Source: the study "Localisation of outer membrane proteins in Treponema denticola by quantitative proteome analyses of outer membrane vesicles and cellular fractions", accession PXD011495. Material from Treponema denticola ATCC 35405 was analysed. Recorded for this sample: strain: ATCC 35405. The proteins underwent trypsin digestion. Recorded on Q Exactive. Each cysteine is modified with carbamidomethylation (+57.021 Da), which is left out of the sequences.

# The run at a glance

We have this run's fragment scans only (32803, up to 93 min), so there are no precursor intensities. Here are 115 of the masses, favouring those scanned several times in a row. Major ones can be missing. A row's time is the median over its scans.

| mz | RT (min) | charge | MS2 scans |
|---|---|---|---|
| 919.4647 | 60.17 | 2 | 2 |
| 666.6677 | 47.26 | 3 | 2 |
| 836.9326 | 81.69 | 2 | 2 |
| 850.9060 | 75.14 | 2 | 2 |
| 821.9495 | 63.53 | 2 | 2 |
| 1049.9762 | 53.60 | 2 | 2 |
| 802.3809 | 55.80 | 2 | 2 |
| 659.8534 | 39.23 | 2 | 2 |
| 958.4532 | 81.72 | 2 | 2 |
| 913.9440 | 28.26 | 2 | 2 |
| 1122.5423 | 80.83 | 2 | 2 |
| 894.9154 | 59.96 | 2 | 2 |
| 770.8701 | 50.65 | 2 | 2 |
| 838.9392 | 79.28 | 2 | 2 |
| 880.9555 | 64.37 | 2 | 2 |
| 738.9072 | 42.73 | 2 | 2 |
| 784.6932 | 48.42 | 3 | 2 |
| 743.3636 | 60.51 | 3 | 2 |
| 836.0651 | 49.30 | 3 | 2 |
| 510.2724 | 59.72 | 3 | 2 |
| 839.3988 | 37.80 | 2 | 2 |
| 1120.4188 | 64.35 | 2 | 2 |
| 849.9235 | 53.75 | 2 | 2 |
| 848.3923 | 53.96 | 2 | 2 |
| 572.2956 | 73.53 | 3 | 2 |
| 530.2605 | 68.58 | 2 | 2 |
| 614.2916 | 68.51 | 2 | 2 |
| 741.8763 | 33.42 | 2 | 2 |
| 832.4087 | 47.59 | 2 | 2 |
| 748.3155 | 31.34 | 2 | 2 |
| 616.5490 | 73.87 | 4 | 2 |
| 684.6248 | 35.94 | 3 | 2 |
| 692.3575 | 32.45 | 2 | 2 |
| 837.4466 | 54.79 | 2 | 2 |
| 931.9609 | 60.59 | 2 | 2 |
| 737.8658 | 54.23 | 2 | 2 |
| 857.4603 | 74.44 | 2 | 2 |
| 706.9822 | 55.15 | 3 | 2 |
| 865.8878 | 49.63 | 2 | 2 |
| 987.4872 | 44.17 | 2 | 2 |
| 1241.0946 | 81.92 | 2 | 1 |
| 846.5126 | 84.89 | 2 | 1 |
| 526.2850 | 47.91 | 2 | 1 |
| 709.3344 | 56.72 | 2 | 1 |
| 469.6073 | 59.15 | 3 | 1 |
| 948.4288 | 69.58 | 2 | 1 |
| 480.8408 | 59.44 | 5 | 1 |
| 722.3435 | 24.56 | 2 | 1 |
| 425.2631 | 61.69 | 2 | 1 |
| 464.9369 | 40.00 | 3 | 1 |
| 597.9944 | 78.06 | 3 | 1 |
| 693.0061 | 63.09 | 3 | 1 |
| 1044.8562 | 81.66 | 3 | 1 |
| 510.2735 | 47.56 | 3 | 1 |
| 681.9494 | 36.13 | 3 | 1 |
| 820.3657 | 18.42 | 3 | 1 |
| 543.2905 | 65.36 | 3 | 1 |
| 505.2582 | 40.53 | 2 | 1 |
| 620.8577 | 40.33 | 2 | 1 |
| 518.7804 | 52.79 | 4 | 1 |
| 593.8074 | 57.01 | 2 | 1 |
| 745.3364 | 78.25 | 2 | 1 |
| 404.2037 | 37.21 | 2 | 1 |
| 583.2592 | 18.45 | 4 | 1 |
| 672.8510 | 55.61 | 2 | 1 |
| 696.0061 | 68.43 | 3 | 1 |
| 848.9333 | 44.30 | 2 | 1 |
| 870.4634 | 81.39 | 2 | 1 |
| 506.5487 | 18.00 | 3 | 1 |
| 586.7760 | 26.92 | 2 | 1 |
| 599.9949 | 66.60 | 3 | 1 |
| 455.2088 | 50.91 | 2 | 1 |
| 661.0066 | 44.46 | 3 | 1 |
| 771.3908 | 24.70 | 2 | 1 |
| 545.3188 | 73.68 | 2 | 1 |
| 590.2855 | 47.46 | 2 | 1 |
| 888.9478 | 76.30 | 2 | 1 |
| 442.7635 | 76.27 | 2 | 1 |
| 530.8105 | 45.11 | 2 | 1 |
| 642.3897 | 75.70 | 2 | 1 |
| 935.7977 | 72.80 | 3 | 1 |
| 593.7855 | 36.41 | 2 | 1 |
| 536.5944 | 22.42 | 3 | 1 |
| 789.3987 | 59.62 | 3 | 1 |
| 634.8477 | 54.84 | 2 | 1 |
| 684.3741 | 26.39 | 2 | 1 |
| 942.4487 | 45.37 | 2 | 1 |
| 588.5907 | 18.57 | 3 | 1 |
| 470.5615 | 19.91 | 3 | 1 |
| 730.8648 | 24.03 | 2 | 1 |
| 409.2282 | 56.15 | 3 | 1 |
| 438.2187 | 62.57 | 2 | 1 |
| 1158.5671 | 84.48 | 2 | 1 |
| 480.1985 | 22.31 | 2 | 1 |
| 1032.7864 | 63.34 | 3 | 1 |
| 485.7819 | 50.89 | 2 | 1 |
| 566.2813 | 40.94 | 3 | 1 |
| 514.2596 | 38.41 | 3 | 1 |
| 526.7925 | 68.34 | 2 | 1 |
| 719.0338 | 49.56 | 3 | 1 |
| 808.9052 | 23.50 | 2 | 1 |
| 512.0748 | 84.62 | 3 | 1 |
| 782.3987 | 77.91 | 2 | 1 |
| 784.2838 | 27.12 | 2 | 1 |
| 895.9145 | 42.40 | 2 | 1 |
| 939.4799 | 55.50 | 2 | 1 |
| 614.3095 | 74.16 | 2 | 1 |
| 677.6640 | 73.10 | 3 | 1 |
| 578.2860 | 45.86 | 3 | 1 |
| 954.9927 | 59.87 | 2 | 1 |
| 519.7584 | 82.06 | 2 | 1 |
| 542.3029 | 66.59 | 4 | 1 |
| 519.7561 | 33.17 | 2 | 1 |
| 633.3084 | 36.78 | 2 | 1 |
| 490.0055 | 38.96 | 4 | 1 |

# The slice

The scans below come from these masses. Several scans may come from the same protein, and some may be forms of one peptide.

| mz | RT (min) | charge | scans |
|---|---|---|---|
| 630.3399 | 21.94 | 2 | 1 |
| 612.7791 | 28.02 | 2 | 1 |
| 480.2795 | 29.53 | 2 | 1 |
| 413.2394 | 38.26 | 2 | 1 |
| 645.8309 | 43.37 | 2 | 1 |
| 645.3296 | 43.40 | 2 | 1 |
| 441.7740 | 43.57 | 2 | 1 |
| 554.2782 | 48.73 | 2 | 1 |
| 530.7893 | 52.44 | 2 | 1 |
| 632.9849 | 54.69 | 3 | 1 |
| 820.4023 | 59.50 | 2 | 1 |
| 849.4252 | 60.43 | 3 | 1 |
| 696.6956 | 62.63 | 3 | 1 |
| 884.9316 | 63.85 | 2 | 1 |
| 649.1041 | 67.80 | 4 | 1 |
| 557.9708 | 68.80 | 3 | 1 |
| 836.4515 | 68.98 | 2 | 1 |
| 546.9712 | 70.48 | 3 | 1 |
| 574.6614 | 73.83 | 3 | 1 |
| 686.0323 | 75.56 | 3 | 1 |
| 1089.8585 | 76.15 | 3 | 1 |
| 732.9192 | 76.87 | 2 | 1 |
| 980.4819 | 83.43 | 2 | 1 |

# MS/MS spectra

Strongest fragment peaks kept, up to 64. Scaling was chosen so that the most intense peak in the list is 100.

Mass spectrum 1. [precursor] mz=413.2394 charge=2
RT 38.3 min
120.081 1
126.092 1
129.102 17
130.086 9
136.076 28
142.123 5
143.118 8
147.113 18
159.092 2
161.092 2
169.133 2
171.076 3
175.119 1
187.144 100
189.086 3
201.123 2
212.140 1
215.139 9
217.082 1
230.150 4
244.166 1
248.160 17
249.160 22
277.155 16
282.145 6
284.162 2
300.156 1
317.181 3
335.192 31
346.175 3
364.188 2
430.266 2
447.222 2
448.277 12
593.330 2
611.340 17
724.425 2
Annotated peaks:
147.113 → y1 +K
248.160 → y2 +T
335.192 → y3 +S
448.277 → y4 +L
611.340 → y5 +Y
724.425 → y6 +L
215.139 → b2 +TL
129.102 → y1-H2O
130.086 → y1-NH3
230.150 → y2-H2O
317.181 → y3-H2O
430.266 → y4-H2O
593.330 → y5-H2O
187.144 → a2
161.092 → internal ST-CO
171.076 → internal ST-H2O
189.086 → internal ST
201.123 → internal LS
249.160 → internal LY-CO
277.155 → internal LY
346.175 → internal YLS-H2O
364.188 → internal YLS
136.076 → immonium Y
Peptide: TLYLSTK (high, 99%)
From: Polyribonucleotide nucleotidyltransferase (pnp, Q73NW1)

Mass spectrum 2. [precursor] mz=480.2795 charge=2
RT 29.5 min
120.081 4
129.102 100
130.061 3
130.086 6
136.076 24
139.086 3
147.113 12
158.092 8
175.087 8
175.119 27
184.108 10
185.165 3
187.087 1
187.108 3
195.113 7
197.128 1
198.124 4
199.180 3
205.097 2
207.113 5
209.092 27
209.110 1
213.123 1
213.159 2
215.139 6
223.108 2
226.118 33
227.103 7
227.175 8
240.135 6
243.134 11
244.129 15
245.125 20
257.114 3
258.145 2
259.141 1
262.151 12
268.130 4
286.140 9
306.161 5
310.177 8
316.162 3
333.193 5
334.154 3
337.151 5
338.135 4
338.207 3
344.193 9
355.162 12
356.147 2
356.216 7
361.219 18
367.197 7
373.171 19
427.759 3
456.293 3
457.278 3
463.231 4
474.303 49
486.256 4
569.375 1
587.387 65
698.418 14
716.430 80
Annotated peaks:
175.119 → y1 +R
262.151 → y2 +S
361.219 → y3 +V
474.303 → y4 +L
587.387 → y5 +I
716.430 → y6 +E
244.129 → b2 +DK
373.171 → b3 +E
486.256 → b4 +I
158.092 → y1-NH3
245.125 → y2-NH3
344.193 → y3-NH3
456.293 → y4-H2O
457.278 → y4-NH3
569.375 → y5-H2O
226.118 → b2-H2O
227.103 → b2-NH3
355.162 → b3-H2O
356.147 → b3-NH3
185.165 → internal LV-CO
187.108 → internal VS
199.180 → internal IL-CO
213.159 → internal LV
215.139 → internal EI-CO
227.175 → internal IL
240.135 → internal KE-H2O
243.134 → internal EI
258.145 → internal KE
338.207 → internal EIL-H2O
356.216 → internal EIL
Peptide: DKEILVSR (high, 99%)
From: Polyribonucleotide nucleotidyltransferase (pnp, Q73NW1)

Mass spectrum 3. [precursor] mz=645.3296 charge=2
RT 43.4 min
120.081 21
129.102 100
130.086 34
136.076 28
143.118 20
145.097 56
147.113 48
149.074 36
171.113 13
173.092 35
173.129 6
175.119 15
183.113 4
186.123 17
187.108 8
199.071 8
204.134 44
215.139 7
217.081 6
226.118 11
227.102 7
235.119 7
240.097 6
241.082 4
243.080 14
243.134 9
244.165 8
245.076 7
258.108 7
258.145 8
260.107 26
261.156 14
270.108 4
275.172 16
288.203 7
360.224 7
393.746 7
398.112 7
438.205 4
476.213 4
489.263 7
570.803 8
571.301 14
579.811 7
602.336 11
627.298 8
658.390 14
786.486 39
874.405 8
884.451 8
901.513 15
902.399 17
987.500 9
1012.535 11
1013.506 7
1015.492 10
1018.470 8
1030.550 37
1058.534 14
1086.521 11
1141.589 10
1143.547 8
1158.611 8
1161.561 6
Annotated peaks:
147.113 → y1 +K
204.134 → y2 +G
275.172 → y3 +A
786.486 → y7
393.746 → y7^2
901.513 → y8 +D
1030.550 → y9 +E
1158.611 → y10 +Q
579.811 → y10^2
260.107 → b2 +MQ
902.399 → b7
1015.492 → b8 +L
1086.521 → b9 +A
1143.547 → b10 +G
129.102 → y1-H2O
130.086 → y1-NH3
186.123 → y2-H2O
187.108 → y2-NH3
258.145 → y3-NH3
1012.535 → y9-H2O
1141.589 → y10-NH3
570.803 → y10-H2O^2
571.301 → y10-NH3^2
243.080 → b2-NH3
874.405 → a7
987.500 → a8
1058.534 → a9
215.139 → internal EL-CO
217.081 → internal ED-CO
240.097 → internal QE-H2O
243.134 → internal EL
245.076 → internal ED
258.108 → internal QE
Peptide: MQEDLRELAGK (high, 99%)
From: Polyribonucleotide nucleotidyltransferase (pnp, Q73NW1)

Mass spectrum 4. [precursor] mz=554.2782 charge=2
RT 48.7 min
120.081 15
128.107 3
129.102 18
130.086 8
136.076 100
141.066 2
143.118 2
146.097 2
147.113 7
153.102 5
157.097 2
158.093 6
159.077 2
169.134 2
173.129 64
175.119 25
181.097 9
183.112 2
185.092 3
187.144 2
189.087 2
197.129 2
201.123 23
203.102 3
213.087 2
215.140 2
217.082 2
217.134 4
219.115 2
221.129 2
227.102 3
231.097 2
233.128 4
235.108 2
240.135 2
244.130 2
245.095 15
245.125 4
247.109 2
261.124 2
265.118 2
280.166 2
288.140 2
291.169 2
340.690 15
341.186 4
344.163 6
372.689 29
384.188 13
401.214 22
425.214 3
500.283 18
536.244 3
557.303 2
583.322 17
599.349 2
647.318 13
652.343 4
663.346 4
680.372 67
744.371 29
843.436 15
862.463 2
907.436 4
Annotated peaks:
175.119 → y1 +R
401.214 → y3 +PE
500.283 → y4 +V
647.318 → y5 +M(+15.99)
744.371 → y6 +P
372.689 → y6^2
907.436 → y7 +Y
201.123 → b2 +SL
158.093 → y1-NH3
384.188 → y3-NH3
583.322 → y5-CH4SO
680.372 → y6-CH4SO
340.690 → y6-CH4SO^2
843.436 → y7-CH4SO
183.112 → b2-H2O
173.129 → a2
169.134 → internal VP-CO
197.129 → internal VP
219.115 → internal M(+15.99)V-CO
227.102 → internal PE
233.128 → internal YP-CO
245.095 → internal PM(+15.99)
247.109 → internal M(+15.99)V
261.124 → internal YP
344.163 → internal PM(+15.99)V
136.076 → immonium Y
Peptide: SLYPM(+15.99)VPER (high, 99%)
From: Polyribonucleotide nucleotidyltransferase (pnp, Q73NW1)

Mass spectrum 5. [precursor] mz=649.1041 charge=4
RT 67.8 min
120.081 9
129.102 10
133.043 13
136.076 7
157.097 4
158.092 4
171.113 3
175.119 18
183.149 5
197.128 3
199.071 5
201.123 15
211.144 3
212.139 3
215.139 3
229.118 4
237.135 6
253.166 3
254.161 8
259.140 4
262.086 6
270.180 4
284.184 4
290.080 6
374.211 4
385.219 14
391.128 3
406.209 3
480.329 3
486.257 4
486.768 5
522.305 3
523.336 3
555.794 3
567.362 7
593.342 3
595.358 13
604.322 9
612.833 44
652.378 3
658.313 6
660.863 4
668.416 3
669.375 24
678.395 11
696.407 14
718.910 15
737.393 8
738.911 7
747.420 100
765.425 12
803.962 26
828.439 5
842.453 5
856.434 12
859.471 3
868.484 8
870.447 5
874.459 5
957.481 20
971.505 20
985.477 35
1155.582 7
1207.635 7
Annotated peaks:
175.119 → y1 +R
522.305 → y4 +VFT
593.342 → y5 +A
737.393 → y7 +GS
874.459 → y8 +H
971.505 → y9 +P
486.257 → y9^2
612.833 → y11^2 +PR
669.375 → y12^2 +L
718.910 → y13^2 +V
747.420 → y14^2 +G
803.962 → y15^2 +I
868.484 → y16^2 +E
229.118 → b2 +DI
385.219 → b3 +R
595.358 → b5 +PI
696.407 → b6 +T
856.434 → b7 +C
985.477 → b8 +E
1155.582 → b10 +IG
859.471 → b15^2
158.092 → y1-NH3
259.140 → y2-NH3
406.209 → y3-NH3
555.794 → y10-NH3^2
1207.635 → y11-NH3
604.322 → y11-NH3^2
660.863 → y12-NH3^2
738.911 → y14-NH3^2
678.395 → b6-H2O
201.123 → a2
567.362 → a5
828.439 → a7
957.481 → a8
129.102 → internal GV-CO
157.097 → internal GV
171.113 → internal IG
183.149 → internal PI-CO
197.128 → internal IT-H2O
211.144 → internal PI
215.139 → internal IT
254.161 → internal RP
262.086 → internal TC
270.180 → internal IGV
290.080 → internal CE
391.128 → internal TCE
480.329 → internal IRPI
120.081 → immonium F
133.043 → immonium C(cam)
Peptide: DIRPITCEIGVLPRPHGSAVFTR at M+2 (high, 99%)
From: Polyribonucleotide nucleotidyltransferase (pnp, Q73NW1)

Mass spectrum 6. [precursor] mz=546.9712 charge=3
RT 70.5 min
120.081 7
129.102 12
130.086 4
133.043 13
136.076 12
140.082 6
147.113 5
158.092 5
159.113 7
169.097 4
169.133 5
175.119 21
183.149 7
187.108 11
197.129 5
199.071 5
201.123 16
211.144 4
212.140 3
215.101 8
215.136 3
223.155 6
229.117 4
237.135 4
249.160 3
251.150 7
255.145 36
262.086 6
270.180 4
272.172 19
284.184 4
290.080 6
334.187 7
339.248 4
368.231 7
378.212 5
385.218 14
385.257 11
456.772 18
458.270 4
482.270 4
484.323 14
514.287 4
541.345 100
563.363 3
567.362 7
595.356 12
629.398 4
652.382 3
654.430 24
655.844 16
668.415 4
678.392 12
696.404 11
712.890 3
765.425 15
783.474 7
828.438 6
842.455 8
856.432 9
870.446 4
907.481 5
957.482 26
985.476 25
Annotated peaks:
175.119 → y1 +R
272.172 → y2 +P
385.257 → y3 +L
484.323 → y4 +V
541.345 → y5 +G
654.430 → y6 +I
783.474 → y7 +E
229.117 → b2 +DI
385.218 → b3 +R
482.270 → b4 +P
595.356 → b5 +I
696.404 → b6 +T
856.432 → b7 +C
985.476 → b8 +E
158.092 → y1-NH3
255.145 → y2-NH3
368.231 → y3-NH3
678.392 → b6-H2O
201.123 → a2
567.362 → a5
828.438 → a7
957.482 → a8
183.149 → internal PI-CO
211.144 → internal PI
262.086 → internal TC
270.180 → internal IGV
290.080 → internal CE
133.043 → immonium C(cam)
Peptide: DIRPITCEIGVLPR (high, 99%)
From: Polyribonucleotide nucleotidyltransferase (pnp, Q73NW1)

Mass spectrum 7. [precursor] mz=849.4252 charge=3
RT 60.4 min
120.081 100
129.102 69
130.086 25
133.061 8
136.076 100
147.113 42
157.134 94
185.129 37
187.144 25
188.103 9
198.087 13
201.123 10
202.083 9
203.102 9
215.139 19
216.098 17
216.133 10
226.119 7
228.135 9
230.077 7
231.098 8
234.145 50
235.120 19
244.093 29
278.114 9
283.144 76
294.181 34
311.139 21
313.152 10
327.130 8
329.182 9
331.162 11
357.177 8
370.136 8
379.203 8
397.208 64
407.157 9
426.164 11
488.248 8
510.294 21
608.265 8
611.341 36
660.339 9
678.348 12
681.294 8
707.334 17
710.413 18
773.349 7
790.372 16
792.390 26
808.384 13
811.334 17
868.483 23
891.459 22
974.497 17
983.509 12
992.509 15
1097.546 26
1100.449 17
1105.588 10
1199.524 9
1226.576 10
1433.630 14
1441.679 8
Annotated peaks:
147.113 → y1 +K
234.145 → y2 +S
397.208 → y3 +Y
510.294 → y4 +I
611.341 → y5 +T
710.413 → y6 +V
868.483 → y8 +GT
983.509 → y9 +D
1097.546 → y10 +N
1441.679 → y13 +NTE
185.129 → b2 +AI
678.348 → b6
792.390 → b7 +N
891.459 → b8 +V
992.509 → b9 +T
1105.588 → b10 +I
129.102 → y1-H2O
130.086 → y1-NH3
216.133 → y2-H2O
379.203 → y3-H2O
660.339 → b6-H2O
331.162 → b6-NH3^2
974.497 → b9-H2O
488.248 → b9-NH3^2
157.134 → a2
187.144 → internal TI-CO
188.103 → internal NT-CO
198.087 → internal NT-H2O
201.123 → internal IS
202.083 → internal ND-CO
203.102 → internal TE-CO
215.139 → internal TI
216.098 → internal NT
228.135 → internal IN
230.077 → internal ND
231.098 → internal TE
244.093 → internal EN
278.114 → internal YN
329.182 → internal TIN
136.076 → immonium Y
Peptide: AISDKYNVTINTENDGTVTIYSK (high, 99%)
From: Polyribonucleotide nucleotidyltransferase (pnp, Q73NW1)

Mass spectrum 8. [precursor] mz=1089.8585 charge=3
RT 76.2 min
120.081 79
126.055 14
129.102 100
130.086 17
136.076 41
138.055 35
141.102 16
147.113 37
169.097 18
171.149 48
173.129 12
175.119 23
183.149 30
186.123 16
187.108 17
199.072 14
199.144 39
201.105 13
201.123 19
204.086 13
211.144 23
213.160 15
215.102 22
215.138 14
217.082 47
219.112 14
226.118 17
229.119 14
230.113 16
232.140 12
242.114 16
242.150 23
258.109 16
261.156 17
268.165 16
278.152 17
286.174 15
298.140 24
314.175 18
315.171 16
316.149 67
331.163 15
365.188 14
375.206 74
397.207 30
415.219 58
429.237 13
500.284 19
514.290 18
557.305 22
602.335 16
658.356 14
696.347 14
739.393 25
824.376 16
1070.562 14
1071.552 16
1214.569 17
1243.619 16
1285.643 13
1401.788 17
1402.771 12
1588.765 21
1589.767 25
Annotated peaks:
147.113 → y1 +K
278.152 → y2 +M
375.206 → y3 +P
602.335 → y6 +AGV
739.393 → y7 +H
1588.765 → y15
199.144 → b2 +VV
286.174 → b3 +S
415.219 → b4 +E
514.290 → b5 +V
129.102 → y1-H2O
130.086 → y1-NH3
268.165 → b3-H2O
397.207 → b4-H2O
171.149 → a2
298.140 → internal VSE-H2O
316.149 → internal VSE
429.237 → internal SEVL
1589.767 → y15+i
Peptide: VVSEVLESNGSSSMATVCSGTLSMLHAGVPMK at M+2 (medium, 80%); else VVSEVLESN(+0.98)GSSSMATVCSGTLSMLHAGVPMK at M+1 (very low, 10%)
Either deamidation, or the instrument picked a heavier isotope.
From: Polyribonucleotide nucleotidyltransferase (pnp, Q73NW1)

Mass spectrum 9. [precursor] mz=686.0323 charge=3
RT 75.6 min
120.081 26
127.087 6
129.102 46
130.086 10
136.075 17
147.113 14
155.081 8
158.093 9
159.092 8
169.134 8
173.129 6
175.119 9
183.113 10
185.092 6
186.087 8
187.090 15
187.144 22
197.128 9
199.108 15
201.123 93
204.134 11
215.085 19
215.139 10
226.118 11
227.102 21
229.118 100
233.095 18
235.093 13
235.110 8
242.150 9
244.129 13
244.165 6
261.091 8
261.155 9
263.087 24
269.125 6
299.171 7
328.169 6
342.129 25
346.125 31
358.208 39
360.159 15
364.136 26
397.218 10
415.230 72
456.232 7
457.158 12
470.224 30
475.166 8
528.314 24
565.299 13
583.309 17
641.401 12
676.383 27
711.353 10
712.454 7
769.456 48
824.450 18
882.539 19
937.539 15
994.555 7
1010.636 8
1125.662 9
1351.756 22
Annotated peaks:
147.113 → y1 +K
204.134 → y2 +G
261.155 → y3 +G
358.208 → y4 +P
415.230 → y5 +G
528.314 → y6 +I
641.401 → y7 +L
769.456 → y9 +GA
882.539 → y10 +I
1010.636 → y11 +K
1125.662 → y12 +D
1351.756 → y14 +PE
676.383 → y14^2
229.118 → b2 +VE
360.159 → b3 +M
129.102 → y1-H2O
130.086 → y1-NH3
244.129 → y3-NH3
201.123 → a2
127.087 → internal GP-CO
155.081 → internal GP
187.144 → internal TI-CO
197.128 → internal TI-H2O
199.108 → internal PE-CO
215.085 → internal MT-H2O
215.139 → internal TI
227.102 → internal PE
233.095 → internal MT
235.093 → internal MM-CO
242.150 → internal IGA
261.091 → internal EM
263.087 → internal MM
269.125 → internal GPGG
342.129 → internal PED
346.125 → internal MMT-H2O
364.136 → internal MMT
470.224 → internal PEDK
583.309 → internal PEDKI
Peptide: VEMMTIPEDKIGALIGPGGK (high, 99%)
From: Polyribonucleotide nucleotidyltransferase (pnp, Q73NW1)

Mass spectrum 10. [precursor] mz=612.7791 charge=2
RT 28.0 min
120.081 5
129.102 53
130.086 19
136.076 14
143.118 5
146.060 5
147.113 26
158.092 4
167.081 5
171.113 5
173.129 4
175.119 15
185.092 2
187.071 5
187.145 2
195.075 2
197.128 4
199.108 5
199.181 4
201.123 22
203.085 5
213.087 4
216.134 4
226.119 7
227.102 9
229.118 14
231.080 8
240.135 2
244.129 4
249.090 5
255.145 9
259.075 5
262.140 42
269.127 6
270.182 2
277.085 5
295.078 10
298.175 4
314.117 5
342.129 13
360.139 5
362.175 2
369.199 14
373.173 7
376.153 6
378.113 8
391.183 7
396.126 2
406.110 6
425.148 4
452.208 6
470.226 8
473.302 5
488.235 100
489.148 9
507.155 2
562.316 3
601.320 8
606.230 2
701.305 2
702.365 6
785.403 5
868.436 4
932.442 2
Annotated peaks:
147.113 → y1 +K
262.140 → y2 +D
391.183 → y3 +E
488.235 → y4 +P
601.320 → y5 +I
702.365 → y6 +T
229.118 → b2 +VE
376.153 → b3 +M(+15.99)
129.102 → y1-H2O
130.086 → y1-NH3
244.129 → y2-H2O
373.173 → y3-H2O
470.226 → y4-H2O
785.403 → y7-CH4SO
932.442 → y8-CH4SO
606.230 → b5-H2O
201.123 → a2
199.108 → internal PE-CO
227.102 → internal PE
231.080 → internal M(+15.99)T-H2O
249.090 → internal M(+15.99)T
259.075 → internal EM(+15.99)-H2O
277.085 → internal EM(+15.99)
295.078 → internal M(+15.99)M(+15.99)
342.129 → internal PED
362.175 → internal M(+15.99)TI
378.113 → internal M(+15.99)M(+15.99)T-H2O
396.126 → internal M(+15.99)M(+15.99)T
Peptide: VEM(+15.99)M(+15.99)TIPEDK (high, 99%)
From: Polyribonucleotide nucleotidyltransferase (pnp, Q73NW1)

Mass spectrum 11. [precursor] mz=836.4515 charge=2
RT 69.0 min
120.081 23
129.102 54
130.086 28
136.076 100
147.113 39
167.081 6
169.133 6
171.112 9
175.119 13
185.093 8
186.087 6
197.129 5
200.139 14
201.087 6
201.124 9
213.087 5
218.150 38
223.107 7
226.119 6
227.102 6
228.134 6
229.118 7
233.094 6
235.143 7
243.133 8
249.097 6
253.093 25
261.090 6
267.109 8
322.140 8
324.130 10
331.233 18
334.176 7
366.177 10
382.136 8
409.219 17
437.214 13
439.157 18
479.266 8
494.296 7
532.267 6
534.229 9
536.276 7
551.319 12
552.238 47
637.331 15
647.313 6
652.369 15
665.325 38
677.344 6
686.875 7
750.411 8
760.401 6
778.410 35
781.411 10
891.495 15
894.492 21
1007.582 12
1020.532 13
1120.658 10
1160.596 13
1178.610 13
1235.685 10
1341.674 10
Annotated peaks:
147.113 → y1 +K
218.150 → y2 +A
331.233 → y3 +L
494.296 → y4 +Y
551.319 → y5 +G
652.369 → y6 +T
781.411 → y7 +E
894.492 → y8 +L
1007.582 → y9 +I
1120.658 → y10 +L
1235.685 → y11 +D
686.875 → y12^2 +H
171.112 → b2 +IG
437.214 → b4 +EH
552.238 → b5 +D
665.325 → b6 +L
778.410 → b7 +I
891.495 → b8 +L
1020.532 → b9 +E
1178.610 → b11 +TG
1341.674 → b12 +Y
129.102 → y1-H2O
130.086 → y1-NH3
200.139 → y2-H2O
201.124 → y2-NH3
534.229 → b5-H2O
647.313 → b6-H2O
760.401 → b7-H2O
1160.596 → b11-H2O
409.219 → a4
637.331 → a6
750.411 → a7
229.118 → internal DL
243.133 → internal LE
249.097 → internal EH-H2O
253.093 → internal HD
267.109 → internal EH
322.140 → internal TGY
324.130 → internal GEH
334.176 → internal GYL
366.177 → internal HDL
382.136 → internal EHD
439.157 → internal GEHD
136.076 → immonium Y
Peptide: IGEHDLILETGYLAK (high, 99%)
From: Polyribonucleotide nucleotidyltransferase (pnp, Q73NW1)

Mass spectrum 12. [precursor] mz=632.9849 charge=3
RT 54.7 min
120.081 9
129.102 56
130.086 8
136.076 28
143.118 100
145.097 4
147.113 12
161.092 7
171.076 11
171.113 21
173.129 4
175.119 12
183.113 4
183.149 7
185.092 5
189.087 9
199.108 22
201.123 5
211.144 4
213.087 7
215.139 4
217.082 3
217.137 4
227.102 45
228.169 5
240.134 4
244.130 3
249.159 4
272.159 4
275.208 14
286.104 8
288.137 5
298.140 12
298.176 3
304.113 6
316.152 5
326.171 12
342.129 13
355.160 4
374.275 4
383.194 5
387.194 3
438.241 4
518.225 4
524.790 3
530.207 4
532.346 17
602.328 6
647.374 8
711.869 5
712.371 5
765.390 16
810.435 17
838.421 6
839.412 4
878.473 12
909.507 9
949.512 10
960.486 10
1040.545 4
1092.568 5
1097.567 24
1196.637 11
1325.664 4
Annotated peaks:
147.113 → y1 +K
275.208 → y2 +K
374.275 → y3 +V
532.346 → y5 +GT
647.374 → y6 +D
810.435 → y7 +Y
909.507 → y8 +V
1040.545 → y9 +M
1097.567 → y10 +G
1196.637 → y11 +V
711.869 → y13^2 +PE
171.113 → b2 +GI
272.159 → b3 +T
129.102 → y1-H2O
130.086 → y1-NH3
143.118 → a2
161.092 → internal TS-CO
171.076 → internal TS-H2O
173.129 → internal TV-CO
183.113 → internal TV-H2O
185.092 → internal DP-CO
189.087 → internal TS
199.108 → internal PE-CO
201.123 → internal TV
213.087 → internal DP
215.139 → internal IT
227.102 → internal PE
228.169 → internal VK
286.104 → internal TSD-H2O
288.137 → internal VGM
304.113 → internal TSD
326.171 → internal PEV
342.129 → internal DPE
383.194 → internal PEVG
136.076 → immonium Y
712.371 → y13^2+i
Peptide: GITSDPEVGMVYDGTVKK at M+1 (high, 99%)
From: Polyribonucleotide nucleotidyltransferase (pnp, Q73NW1)

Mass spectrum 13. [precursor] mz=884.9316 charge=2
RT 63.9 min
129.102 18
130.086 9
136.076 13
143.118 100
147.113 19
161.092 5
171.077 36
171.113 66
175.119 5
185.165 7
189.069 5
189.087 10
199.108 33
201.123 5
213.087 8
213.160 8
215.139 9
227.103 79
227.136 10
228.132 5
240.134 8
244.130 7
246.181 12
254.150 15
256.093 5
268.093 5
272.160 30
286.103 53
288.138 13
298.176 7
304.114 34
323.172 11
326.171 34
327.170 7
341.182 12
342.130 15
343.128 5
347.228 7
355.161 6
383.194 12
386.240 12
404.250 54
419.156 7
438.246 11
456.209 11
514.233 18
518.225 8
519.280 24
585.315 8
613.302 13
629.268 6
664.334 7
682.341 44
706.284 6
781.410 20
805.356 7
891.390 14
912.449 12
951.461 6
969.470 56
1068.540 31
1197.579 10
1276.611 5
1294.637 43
Annotated peaks:
147.113 → y1 +K
246.181 → y2 +V
347.228 → y3 +T
404.250 → y4 +G
519.280 → y5 +D
682.341 → y6 +Y
781.410 → y7 +V
912.449 → y8 +M
969.470 → y9 +G
1068.540 → y10 +V
1197.579 → y11 +E
1294.637 → y12 +P
171.113 → b2 +GI
272.160 → b3 +T
129.102 → y1-H2O
130.086 → y1-NH3
386.240 → y4-H2O
664.334 → y6-H2O
951.461 → y9-H2O
254.150 → b3-H2O
341.182 → b4-H2O
456.209 → b5-H2O
143.118 → a2
161.092 → internal TS-CO
171.077 → internal TS-H2O
189.069 → internal GM
189.087 → internal TS
199.108 → internal PE-CO
201.123 → internal TV
213.087 → internal DP
215.139 → internal IT
227.103 → internal PE
286.103 → internal TSD-H2O
288.138 → internal VGM
304.114 → internal TSD
326.171 → internal PEV
342.130 → internal DPE
383.194 → internal PEVG
514.233 → internal PEVGM
613.302 → internal PEVGMV
136.076 → immonium Y
Peptide: GITSDPEVGMVYDGTVK at M+1 (high, 99%)
From: Polyribonucleotide nucleotidyltransferase (pnp, Q73NW1)

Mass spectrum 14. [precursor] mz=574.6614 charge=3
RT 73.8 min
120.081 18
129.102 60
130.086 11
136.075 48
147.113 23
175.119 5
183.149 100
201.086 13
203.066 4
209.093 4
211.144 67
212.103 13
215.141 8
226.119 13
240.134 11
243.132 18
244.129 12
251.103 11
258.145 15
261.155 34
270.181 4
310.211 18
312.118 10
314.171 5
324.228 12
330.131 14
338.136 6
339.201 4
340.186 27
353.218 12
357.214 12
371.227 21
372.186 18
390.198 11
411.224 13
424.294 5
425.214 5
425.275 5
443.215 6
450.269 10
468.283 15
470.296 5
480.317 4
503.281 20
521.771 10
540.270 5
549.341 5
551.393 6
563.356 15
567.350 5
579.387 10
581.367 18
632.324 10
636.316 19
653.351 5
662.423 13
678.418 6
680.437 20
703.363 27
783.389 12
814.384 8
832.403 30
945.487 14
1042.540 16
Annotated peaks:
147.113 → y1 +K
261.155 → y2 +N
390.198 → y3 +E
503.281 → y4 +L
632.324 → y5 +E
703.363 → y6 +A
832.403 → y7 +E
945.487 → y8 +L
1042.540 → y9 +P
521.771 → y9^2
258.145 → b2 +EK
371.227 → b3 +L
468.283 → b4 +P
581.367 → b5 +L
680.437 → b6 +V
129.102 → y1-H2O
130.086 → y1-NH3
244.129 → y2-NH3
372.186 → y3-H2O
240.134 → b2-H2O
353.218 → b3-H2O
450.269 → b4-H2O
563.356 → b5-H2O
662.423 → b6-H2O
310.211 → internal PLV
312.118 → internal EAE-H2O
314.171 → internal LEA
324.228 → internal LPL
330.131 → internal EAE
340.186 → internal PLE
411.224 → internal PLEA
443.215 → internal LEAE
653.351 → internal PLEAEL
Peptide: EKLPLVPLEAELENK (high, 99%)
From: Polyribonucleotide nucleotidyltransferase (pnp, Q73NW1)

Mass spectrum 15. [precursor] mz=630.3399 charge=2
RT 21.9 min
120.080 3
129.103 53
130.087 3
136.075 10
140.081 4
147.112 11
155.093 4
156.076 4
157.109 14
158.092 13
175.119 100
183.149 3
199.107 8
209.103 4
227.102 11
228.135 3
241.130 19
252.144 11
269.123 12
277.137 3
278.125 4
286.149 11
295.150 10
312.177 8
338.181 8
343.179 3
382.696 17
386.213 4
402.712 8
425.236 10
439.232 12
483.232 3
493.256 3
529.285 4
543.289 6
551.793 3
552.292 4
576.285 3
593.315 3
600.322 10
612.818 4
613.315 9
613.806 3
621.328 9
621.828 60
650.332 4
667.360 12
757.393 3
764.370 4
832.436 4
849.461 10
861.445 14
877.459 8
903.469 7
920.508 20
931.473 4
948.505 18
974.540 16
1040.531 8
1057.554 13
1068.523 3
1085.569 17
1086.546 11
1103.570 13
Annotated peaks:
175.119 → y1 +R
312.177 → y2 +H
667.360 → y6
402.712 → y7^2 +H
861.445 → y8 +G
974.540 → y9 +I
1103.570 → y10 +E
552.292 → y10^2
286.149 → b2 +RE
593.315 → b5 +IGH
650.332 → b6 +G
764.370 → b7 +N
382.696 → b7^2
877.459 → b8 +L
439.232 → b8^2
948.505 → b9 +A
1085.569 → b10 +H
543.289 → b10^2
157.109 → y1-H2O
158.092 → y1-NH3
295.150 → y2-NH3
1086.546 → y10-NH3
269.123 → b2-NH3
576.285 → b5-NH3
931.473 → b9-NH3
1068.523 → b10-NH3
920.508 → a9
621.328 → prec-H2O^2
621.828 → prec-NH3^2
209.103 → internal AH
228.135 → internal NL
Peptide: REIGHGNLAHR (high, 99%)
From: Polyribonucleotide nucleotidyltransferase (pnp, Q73NW1)

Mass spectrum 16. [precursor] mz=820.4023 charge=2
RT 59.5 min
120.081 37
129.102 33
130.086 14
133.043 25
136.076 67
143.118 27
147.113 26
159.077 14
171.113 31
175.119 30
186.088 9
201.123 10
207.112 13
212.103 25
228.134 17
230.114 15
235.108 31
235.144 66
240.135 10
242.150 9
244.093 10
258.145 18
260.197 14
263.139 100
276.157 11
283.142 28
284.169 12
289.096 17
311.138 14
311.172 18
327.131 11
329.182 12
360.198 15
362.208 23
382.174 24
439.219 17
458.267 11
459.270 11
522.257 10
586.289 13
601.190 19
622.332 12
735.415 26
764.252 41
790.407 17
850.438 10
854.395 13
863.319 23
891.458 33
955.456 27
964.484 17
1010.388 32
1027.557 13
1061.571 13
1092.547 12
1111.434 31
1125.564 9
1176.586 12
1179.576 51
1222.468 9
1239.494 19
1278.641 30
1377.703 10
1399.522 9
Annotated peaks:
147.113 → y1 +K
260.197 → y2 +I
522.257 → y4 +M(+15.99)D
955.456 → y8
1125.564 → y10 +GI
171.113 → b2 +VA
228.134 → b3 +G
329.182 → b4 +T
129.102 → y1-H2O
130.086 → y1-NH3
790.407 → y7-CH4SO
891.458 → y8-CH4SO
1176.586 → y11-CH4SO
311.172 → b4-H2O
143.118 → a2
120.081 → immonium F
Peptide: VAGTADGITGFQM(+15.99)DIK (high, 99%)
From: Polyribonucleotide nucleotidyltransferase (pnp, Q73NW1)

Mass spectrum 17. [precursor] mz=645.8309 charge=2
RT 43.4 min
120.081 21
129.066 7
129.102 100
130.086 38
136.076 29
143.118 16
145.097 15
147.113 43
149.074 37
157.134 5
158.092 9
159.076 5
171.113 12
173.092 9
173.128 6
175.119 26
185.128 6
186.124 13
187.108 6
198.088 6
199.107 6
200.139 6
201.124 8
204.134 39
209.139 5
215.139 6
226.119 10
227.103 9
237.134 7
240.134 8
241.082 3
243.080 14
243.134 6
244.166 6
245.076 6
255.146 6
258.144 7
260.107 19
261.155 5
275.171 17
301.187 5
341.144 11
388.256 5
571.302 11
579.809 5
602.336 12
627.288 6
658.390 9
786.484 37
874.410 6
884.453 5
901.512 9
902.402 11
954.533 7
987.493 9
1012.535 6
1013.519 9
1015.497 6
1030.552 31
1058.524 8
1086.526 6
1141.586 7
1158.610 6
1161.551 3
Annotated peaks:
147.113 → y1 +K
204.134 → y2 +G
275.171 → y3 +A
388.256 → y4 +L
786.484 → y7 +LRE
901.512 → y8 +D
1030.552 → y9 +E
1158.610 → y10 +Q
579.809 → y10^2
260.107 → b2 +MQ
902.402 → b7
1015.497 → b8 +L
1086.526 → b9 +A
129.102 → y1-H2O
130.086 → y1-NH3
186.124 → y2-H2O
187.108 → y2-NH3
258.144 → y3-NH3
1012.535 → y9-H2O
1013.519 → y9-NH3
1141.586 → y10-NH3
571.302 → y10-NH3^2
243.080 → b2-NH3
874.410 → a7
987.493 → a8
1058.524 → a9
Peptide: MQEDLRELAGK at M+1 (high, 99%)
From: Polyribonucleotide nucleotidyltransferase (pnp, Q73NW1)

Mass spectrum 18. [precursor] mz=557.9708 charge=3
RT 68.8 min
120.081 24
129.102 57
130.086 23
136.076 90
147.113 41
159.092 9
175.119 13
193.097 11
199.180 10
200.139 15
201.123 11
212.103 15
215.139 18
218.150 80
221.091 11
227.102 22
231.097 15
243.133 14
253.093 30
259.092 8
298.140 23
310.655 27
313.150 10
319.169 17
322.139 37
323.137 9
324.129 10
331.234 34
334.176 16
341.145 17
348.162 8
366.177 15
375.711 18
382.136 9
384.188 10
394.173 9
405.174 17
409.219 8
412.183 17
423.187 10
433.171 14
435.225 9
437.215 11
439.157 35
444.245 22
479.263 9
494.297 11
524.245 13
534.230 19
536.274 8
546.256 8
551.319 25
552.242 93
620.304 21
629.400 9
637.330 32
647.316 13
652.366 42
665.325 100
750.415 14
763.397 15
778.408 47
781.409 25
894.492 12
The same neutral mass as scan 11, at another charge and at about the same time. Recurring here: scan 11's y1, y2, y3, y4, y5, y6, y7 and y8.
Annotated peaks:
147.113 → y1 +K
218.150 → y2 +A
331.234 → y3 +L
494.297 → y4 +Y
551.319 → y5 +G
652.366 → y6 +T
781.409 → y7 +E
894.492 → y8 +L
437.215 → b4
552.242 → b5 +D
665.325 → b6 +L
778.408 → b7 +I
763.397 → b14^2
129.102 → y1-H2O
130.086 → y1-NH3
200.139 → y2-H2O
201.123 → y2-NH3
534.230 → b5-H2O
647.316 → b6-H2O
409.219 → a4
524.245 → a5
637.330 → a6
750.415 → a7
193.097 → internal GY-CO
215.139 → internal LE-CO
221.091 → internal GY
231.097 → internal ET
243.133 → internal LE
253.093 → internal HD
322.139 → internal TGY
324.129 → internal GEH
334.176 → internal GYL
366.177 → internal HDL
382.136 → internal EHD
435.225 → internal TGYL
439.157 → internal GEHD
479.263 → internal HDLI
136.076 → immonium Y
Peptide: IGEHDLILETGYLAK (high, 99%)
From: Polyribonucleotide nucleotidyltransferase (pnp, Q73NW1)

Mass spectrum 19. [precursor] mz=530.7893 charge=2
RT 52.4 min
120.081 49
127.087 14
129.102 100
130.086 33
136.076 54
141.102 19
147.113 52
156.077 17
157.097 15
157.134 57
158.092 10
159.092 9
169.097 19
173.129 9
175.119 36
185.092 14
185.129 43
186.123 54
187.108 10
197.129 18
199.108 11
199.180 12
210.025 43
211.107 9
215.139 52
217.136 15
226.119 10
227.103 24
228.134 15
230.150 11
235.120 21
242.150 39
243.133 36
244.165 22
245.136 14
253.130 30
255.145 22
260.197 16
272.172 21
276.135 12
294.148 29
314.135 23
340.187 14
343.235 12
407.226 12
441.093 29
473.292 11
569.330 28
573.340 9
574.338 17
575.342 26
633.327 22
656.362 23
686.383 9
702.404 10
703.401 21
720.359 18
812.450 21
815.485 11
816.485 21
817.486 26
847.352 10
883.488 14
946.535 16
Annotated peaks:
147.113 → y1 +K
294.148 → y2 +M(+15.99)
633.327 → y5 +PEI
720.359 → y6 +S
185.129 → b2 +IA
242.150 → b3 +G
129.102 → y1-H2O
130.086 → y1-NH3
230.150 → y2-CH4SO
343.235 → y3-CH4SO
569.330 → y5-CH4SO
656.362 → y6-CH4SO
812.450 → y8-CH4SO
883.488 → y9-CH4SO
157.134 → a2
228.134 → internal AGV
314.135 → internal SPE
340.187 → internal PEI
Peptide: IAGVSPEIM(+15.99)K (high, 99%)
From: Polyribonucleotide nucleotidyltransferase (pnp, Q73NW1)

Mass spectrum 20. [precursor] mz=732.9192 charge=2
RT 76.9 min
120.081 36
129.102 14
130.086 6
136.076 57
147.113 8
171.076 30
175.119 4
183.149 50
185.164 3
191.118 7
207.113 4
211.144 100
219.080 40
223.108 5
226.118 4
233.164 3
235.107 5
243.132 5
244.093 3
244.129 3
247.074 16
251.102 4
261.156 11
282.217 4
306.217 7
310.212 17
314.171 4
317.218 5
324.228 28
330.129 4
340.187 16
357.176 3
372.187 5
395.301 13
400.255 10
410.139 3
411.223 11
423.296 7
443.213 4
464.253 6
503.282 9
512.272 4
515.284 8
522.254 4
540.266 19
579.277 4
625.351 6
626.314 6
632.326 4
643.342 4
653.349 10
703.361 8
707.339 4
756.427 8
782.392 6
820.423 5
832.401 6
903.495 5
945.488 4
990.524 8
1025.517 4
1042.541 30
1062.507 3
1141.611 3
Compared with scan 14, this peptide measures about 257.14 Da lighter. The peaks in common include scan 14's y1, y2, y4, y5, y6, y7, y8 and y9. Moved by the same mass: that scan's b4 to 211.144 (b2 here), b5 to 324.228 (b3 here), b6 to 423.296 (b4 here).
Annotated peaks:
147.113 → y1 +K
261.156 → y2 +N
503.282 → y4 +LE
632.326 → y5 +E
703.361 → y6 +A
832.401 → y7 +E
945.488 → y8 +L
1042.541 → y9 +P
1141.611 → y10 +V
211.144 → b2 +LP
324.228 → b3 +L
423.296 → b4 +V
129.102 → y1-H2O
130.086 → y1-NH3
244.129 → y2-NH3
372.187 → y3-H2O
1025.517 → y9-NH3
306.217 → b3-H2O
183.149 → a2
395.301 → a4
310.212 → internal PLV
314.171 → internal LEA
330.129 → internal EAE
340.187 → internal PLE
357.176 → internal LEN
411.223 → internal PLEA
443.213 → internal LEAE
540.266 → internal PLEAE
653.349 → internal PLEAEL
Peptide: LPLVPLEAELENK (high, 99%)
From: Polyribonucleotide nucleotidyltransferase (pnp, Q73NW1)
Further peaks fit a co-eluting peptide: DMYSFLQDM(+15.99)GLK/2 at m/z 732.33, with b2 247.074, y3 317.218, b3 410.139, y4 464.253, y5 579.277, y6 707.339, y7 820.423

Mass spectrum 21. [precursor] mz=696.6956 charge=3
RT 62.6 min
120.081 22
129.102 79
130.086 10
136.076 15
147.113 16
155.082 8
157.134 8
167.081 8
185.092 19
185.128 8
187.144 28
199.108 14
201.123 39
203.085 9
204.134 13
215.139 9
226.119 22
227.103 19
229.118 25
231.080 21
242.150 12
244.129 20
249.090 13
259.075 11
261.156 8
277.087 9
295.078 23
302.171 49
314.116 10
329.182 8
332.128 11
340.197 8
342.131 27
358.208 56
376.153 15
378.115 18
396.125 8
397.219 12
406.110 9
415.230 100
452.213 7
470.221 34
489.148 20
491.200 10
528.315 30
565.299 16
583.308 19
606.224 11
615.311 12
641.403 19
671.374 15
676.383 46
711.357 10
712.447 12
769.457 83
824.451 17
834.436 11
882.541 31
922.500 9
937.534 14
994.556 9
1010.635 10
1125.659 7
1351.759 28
Relative to scan 9, the neutral mass is about 31.99 Da heavier. Shared peaks include scan 9's y6, y7, y9, y10, y11, y12, y14 and y14^2.
Annotated peaks:
147.113 → y1 +K
204.134 → y2 +G
261.156 → y3 +G
358.208 → y4 +P
415.230 → y5 +G
528.315 → y6 +I
641.403 → y7 +L
769.457 → y9 +GA
882.541 → y10 +I
1010.635 → y11 +K
1125.659 → y12 +D
1351.759 → y14 +PE
676.383 → y14^2
229.118 → b2 +VE
376.153 → b3 +M(+15.99)
129.102 → y1-H2O
130.086 → y1-NH3
244.129 → y3-NH3
340.197 → y4-H2O
606.224 → b5-H2O
201.123 → a2
155.082 → internal GP
157.134 → internal AL-CO
185.128 → internal AL
187.144 → internal TI-CO
199.108 → internal PE-CO
215.139 → internal TI
227.103 → internal PE
231.080 → internal M(+15.99)T-H2O
242.150 → internal IGA
249.090 → internal M(+15.99)T
259.075 → internal EM(+15.99)-H2O
277.087 → internal EM(+15.99)
295.078 → internal M(+15.99)M(+15.99)
342.131 → internal PED
378.115 → internal M(+15.99)M(+15.99)T-H2O
396.125 → internal M(+15.99)M(+15.99)T
583.308 → internal PEDKI
Peptide: VEM(+15.99)M(+15.99)TIPEDKIGALIGPGGK (high, 99%)
From: Polyribonucleotide nucleotidyltransferase (pnp, Q73NW1)

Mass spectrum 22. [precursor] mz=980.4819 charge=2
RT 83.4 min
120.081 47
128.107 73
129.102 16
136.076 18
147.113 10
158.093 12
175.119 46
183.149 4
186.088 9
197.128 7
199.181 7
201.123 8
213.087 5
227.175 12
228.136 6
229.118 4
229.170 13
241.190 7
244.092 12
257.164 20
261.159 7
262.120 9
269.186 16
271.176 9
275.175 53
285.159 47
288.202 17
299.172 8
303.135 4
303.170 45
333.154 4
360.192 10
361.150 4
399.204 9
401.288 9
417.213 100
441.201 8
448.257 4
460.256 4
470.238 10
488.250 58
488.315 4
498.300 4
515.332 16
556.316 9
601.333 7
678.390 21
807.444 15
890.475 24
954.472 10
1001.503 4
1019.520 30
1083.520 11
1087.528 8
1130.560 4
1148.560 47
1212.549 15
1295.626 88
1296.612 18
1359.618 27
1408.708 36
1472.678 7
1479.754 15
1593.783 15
Annotated peaks:
175.119 → y1 +R
288.202 → y2 +L
401.288 → y3 +I
515.332 → y4 +N
678.390 → y5 +Y
807.444 → y6 +E
954.472 → y7 +M(+15.99)
1083.520 → y8 +E
1212.549 → y9 +E
1359.618 → y10 +F
303.170 → b2 +(+42.01)-LF
417.213 → b3 +N
488.250 → b4 +A
601.333 → b5 +L
158.093 → y1-NH3
271.176 → y2-NH3
498.300 → y4-NH3
890.475 → y7-CH4SO
1019.520 → y8-CH4SO
1148.560 → y9-CH4SO
1295.626 → y10-CH4SO
1408.708 → y11-CH4SO
1479.754 → y12-CH4SO
1593.783 → y13-CH4SO
285.159 → b2-H2O
399.204 → b3-H2O
470.238 → b4-H2O
128.107 → a1
275.175 → a2
460.256 → a4
186.088 → internal NA
199.181 → internal IL-CO
227.175 → internal IL
228.136 → internal NI
261.159 → internal LF
262.120 → internal FN
299.172 → internal NAL
333.154 → internal FNA
120.081 → immonium F
136.076 → immonium Y
Peptide: (+42.01)-LFNALFEEM(+15.99)EYNILR (fairly high, 85%); else something else (very low, 15%)
From: Polyribonucleotide nucleotidyltransferase (pnp, Q73NW1)

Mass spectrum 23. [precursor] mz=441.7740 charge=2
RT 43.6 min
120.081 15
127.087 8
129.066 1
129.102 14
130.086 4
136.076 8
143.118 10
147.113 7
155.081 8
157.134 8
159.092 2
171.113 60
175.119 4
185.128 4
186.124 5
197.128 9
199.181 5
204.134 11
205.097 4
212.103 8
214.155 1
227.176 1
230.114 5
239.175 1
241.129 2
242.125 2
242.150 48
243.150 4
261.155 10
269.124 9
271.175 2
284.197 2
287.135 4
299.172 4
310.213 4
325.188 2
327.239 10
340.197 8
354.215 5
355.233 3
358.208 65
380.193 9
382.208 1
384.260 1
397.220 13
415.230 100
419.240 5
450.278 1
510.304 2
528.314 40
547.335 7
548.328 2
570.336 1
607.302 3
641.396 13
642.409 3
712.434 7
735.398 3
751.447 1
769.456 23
Relative to scan 9, the neutral mass is about 1173.54 Da lighter. Shared peaks include that scan's y1, y2, y3, y4, y5, y6, y7 and y9.
Annotated peaks:
147.113 → y1 +K
204.134 → y2 +G
261.155 → y3 +G
358.208 → y4 +P
415.230 → y5 +G
528.314 → y6 +I
641.396 → y7 +L
712.434 → y8 +A
769.456 → y9 +G
171.113 → b2 +IG
242.150 → b3 +A
355.233 → b4 +L
129.102 → y1-H2O
130.086 → y1-NH3
186.124 → y2-H2O
340.197 → y4-H2O
143.118 → a2
214.155 → a3
327.239 → a4
127.087 → internal GP-CO
129.066 → internal GA
155.081 → internal GP
157.134 → internal AL-CO
185.128 → internal AL
199.181 → internal LI-CO
212.103 → internal GPG
227.176 → internal LI
269.124 → internal GPGG
284.197 → internal LIG
325.188 → internal IGPG
Peptide: IGALIGPGGK (high, 99%)
From: Polyribonucleotide nucleotidyltransferase (pnp, Q73NW1)

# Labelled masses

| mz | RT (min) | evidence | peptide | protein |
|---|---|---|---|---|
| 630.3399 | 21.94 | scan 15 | REIGHGNLAHR | pnp |
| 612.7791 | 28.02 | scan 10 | VEM(+15.99)M(+15.99)TIPEDK | pnp |
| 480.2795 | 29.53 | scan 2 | DKEILVSR | pnp |
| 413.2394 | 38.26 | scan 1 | TLYLSTK | pnp |
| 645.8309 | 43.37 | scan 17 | MQEDLRELAGK at M+1 | pnp |
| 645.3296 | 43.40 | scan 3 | MQEDLRELAGK | pnp |
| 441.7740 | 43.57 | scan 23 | IGALIGPGGK | pnp |
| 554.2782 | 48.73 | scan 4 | SLYPM(+15.99)VPER | pnp |
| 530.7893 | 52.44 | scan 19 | IAGVSPEIM(+15.99)K | pnp |
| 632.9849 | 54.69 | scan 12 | GITSDPEVGMVYDGTVKK at M+1 | pnp |
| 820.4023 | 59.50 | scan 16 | VAGTADGITGFQM(+15.99)DIK | pnp |
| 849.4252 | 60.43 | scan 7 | AISDKYNVTINTENDGTVTIYSK | pnp |
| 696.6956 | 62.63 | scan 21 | VEM(+15.99)M(+15.99)TIPEDKIGALIGPGGK | pnp |
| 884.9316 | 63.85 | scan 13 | GITSDPEVGMVYDGTVK at M+1 | pnp |
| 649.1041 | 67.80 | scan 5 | DIRPITCEIGVLPRPHGSAVFTR at M+2 | pnp |
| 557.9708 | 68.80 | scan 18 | IGEHDLILETGYLAK | pnp |
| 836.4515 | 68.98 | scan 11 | IGEHDLILETGYLAK | pnp |
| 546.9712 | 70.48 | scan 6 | DIRPITCEIGVLPR | pnp |
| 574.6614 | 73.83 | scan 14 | EKLPLVPLEAELENK | pnp |
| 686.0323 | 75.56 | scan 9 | VEMMTIPEDKIGALIGPGGK | pnp |
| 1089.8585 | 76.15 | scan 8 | VVSEVLESNGSSSMATVCSGTLSMLHAGVPMK at M+2 (uncertain) | pnp |
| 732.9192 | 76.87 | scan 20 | LPLVPLEAELENK | pnp |
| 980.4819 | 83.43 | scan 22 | (+42.01)-LFNALFEEM(+15.99)EYNILR | pnp |

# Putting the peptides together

- Scans 1, 2, 3, 4, 5, 6, 7, 8, 9, 10, 11, 12, 13, 14, 15, 16, 17, 18, 19, 20, 21, 22 and 23: 20 peptides of Polyribonucleotide nucleotidyltransferase (pnp, Q73NW1). These scans cover residues 9-23, 84-91, 216-241, 255-261, 291-305, 322-344, 397-416, 425-456, 494-519, 554-573, 577-599 and 614-631 of its 698 residues.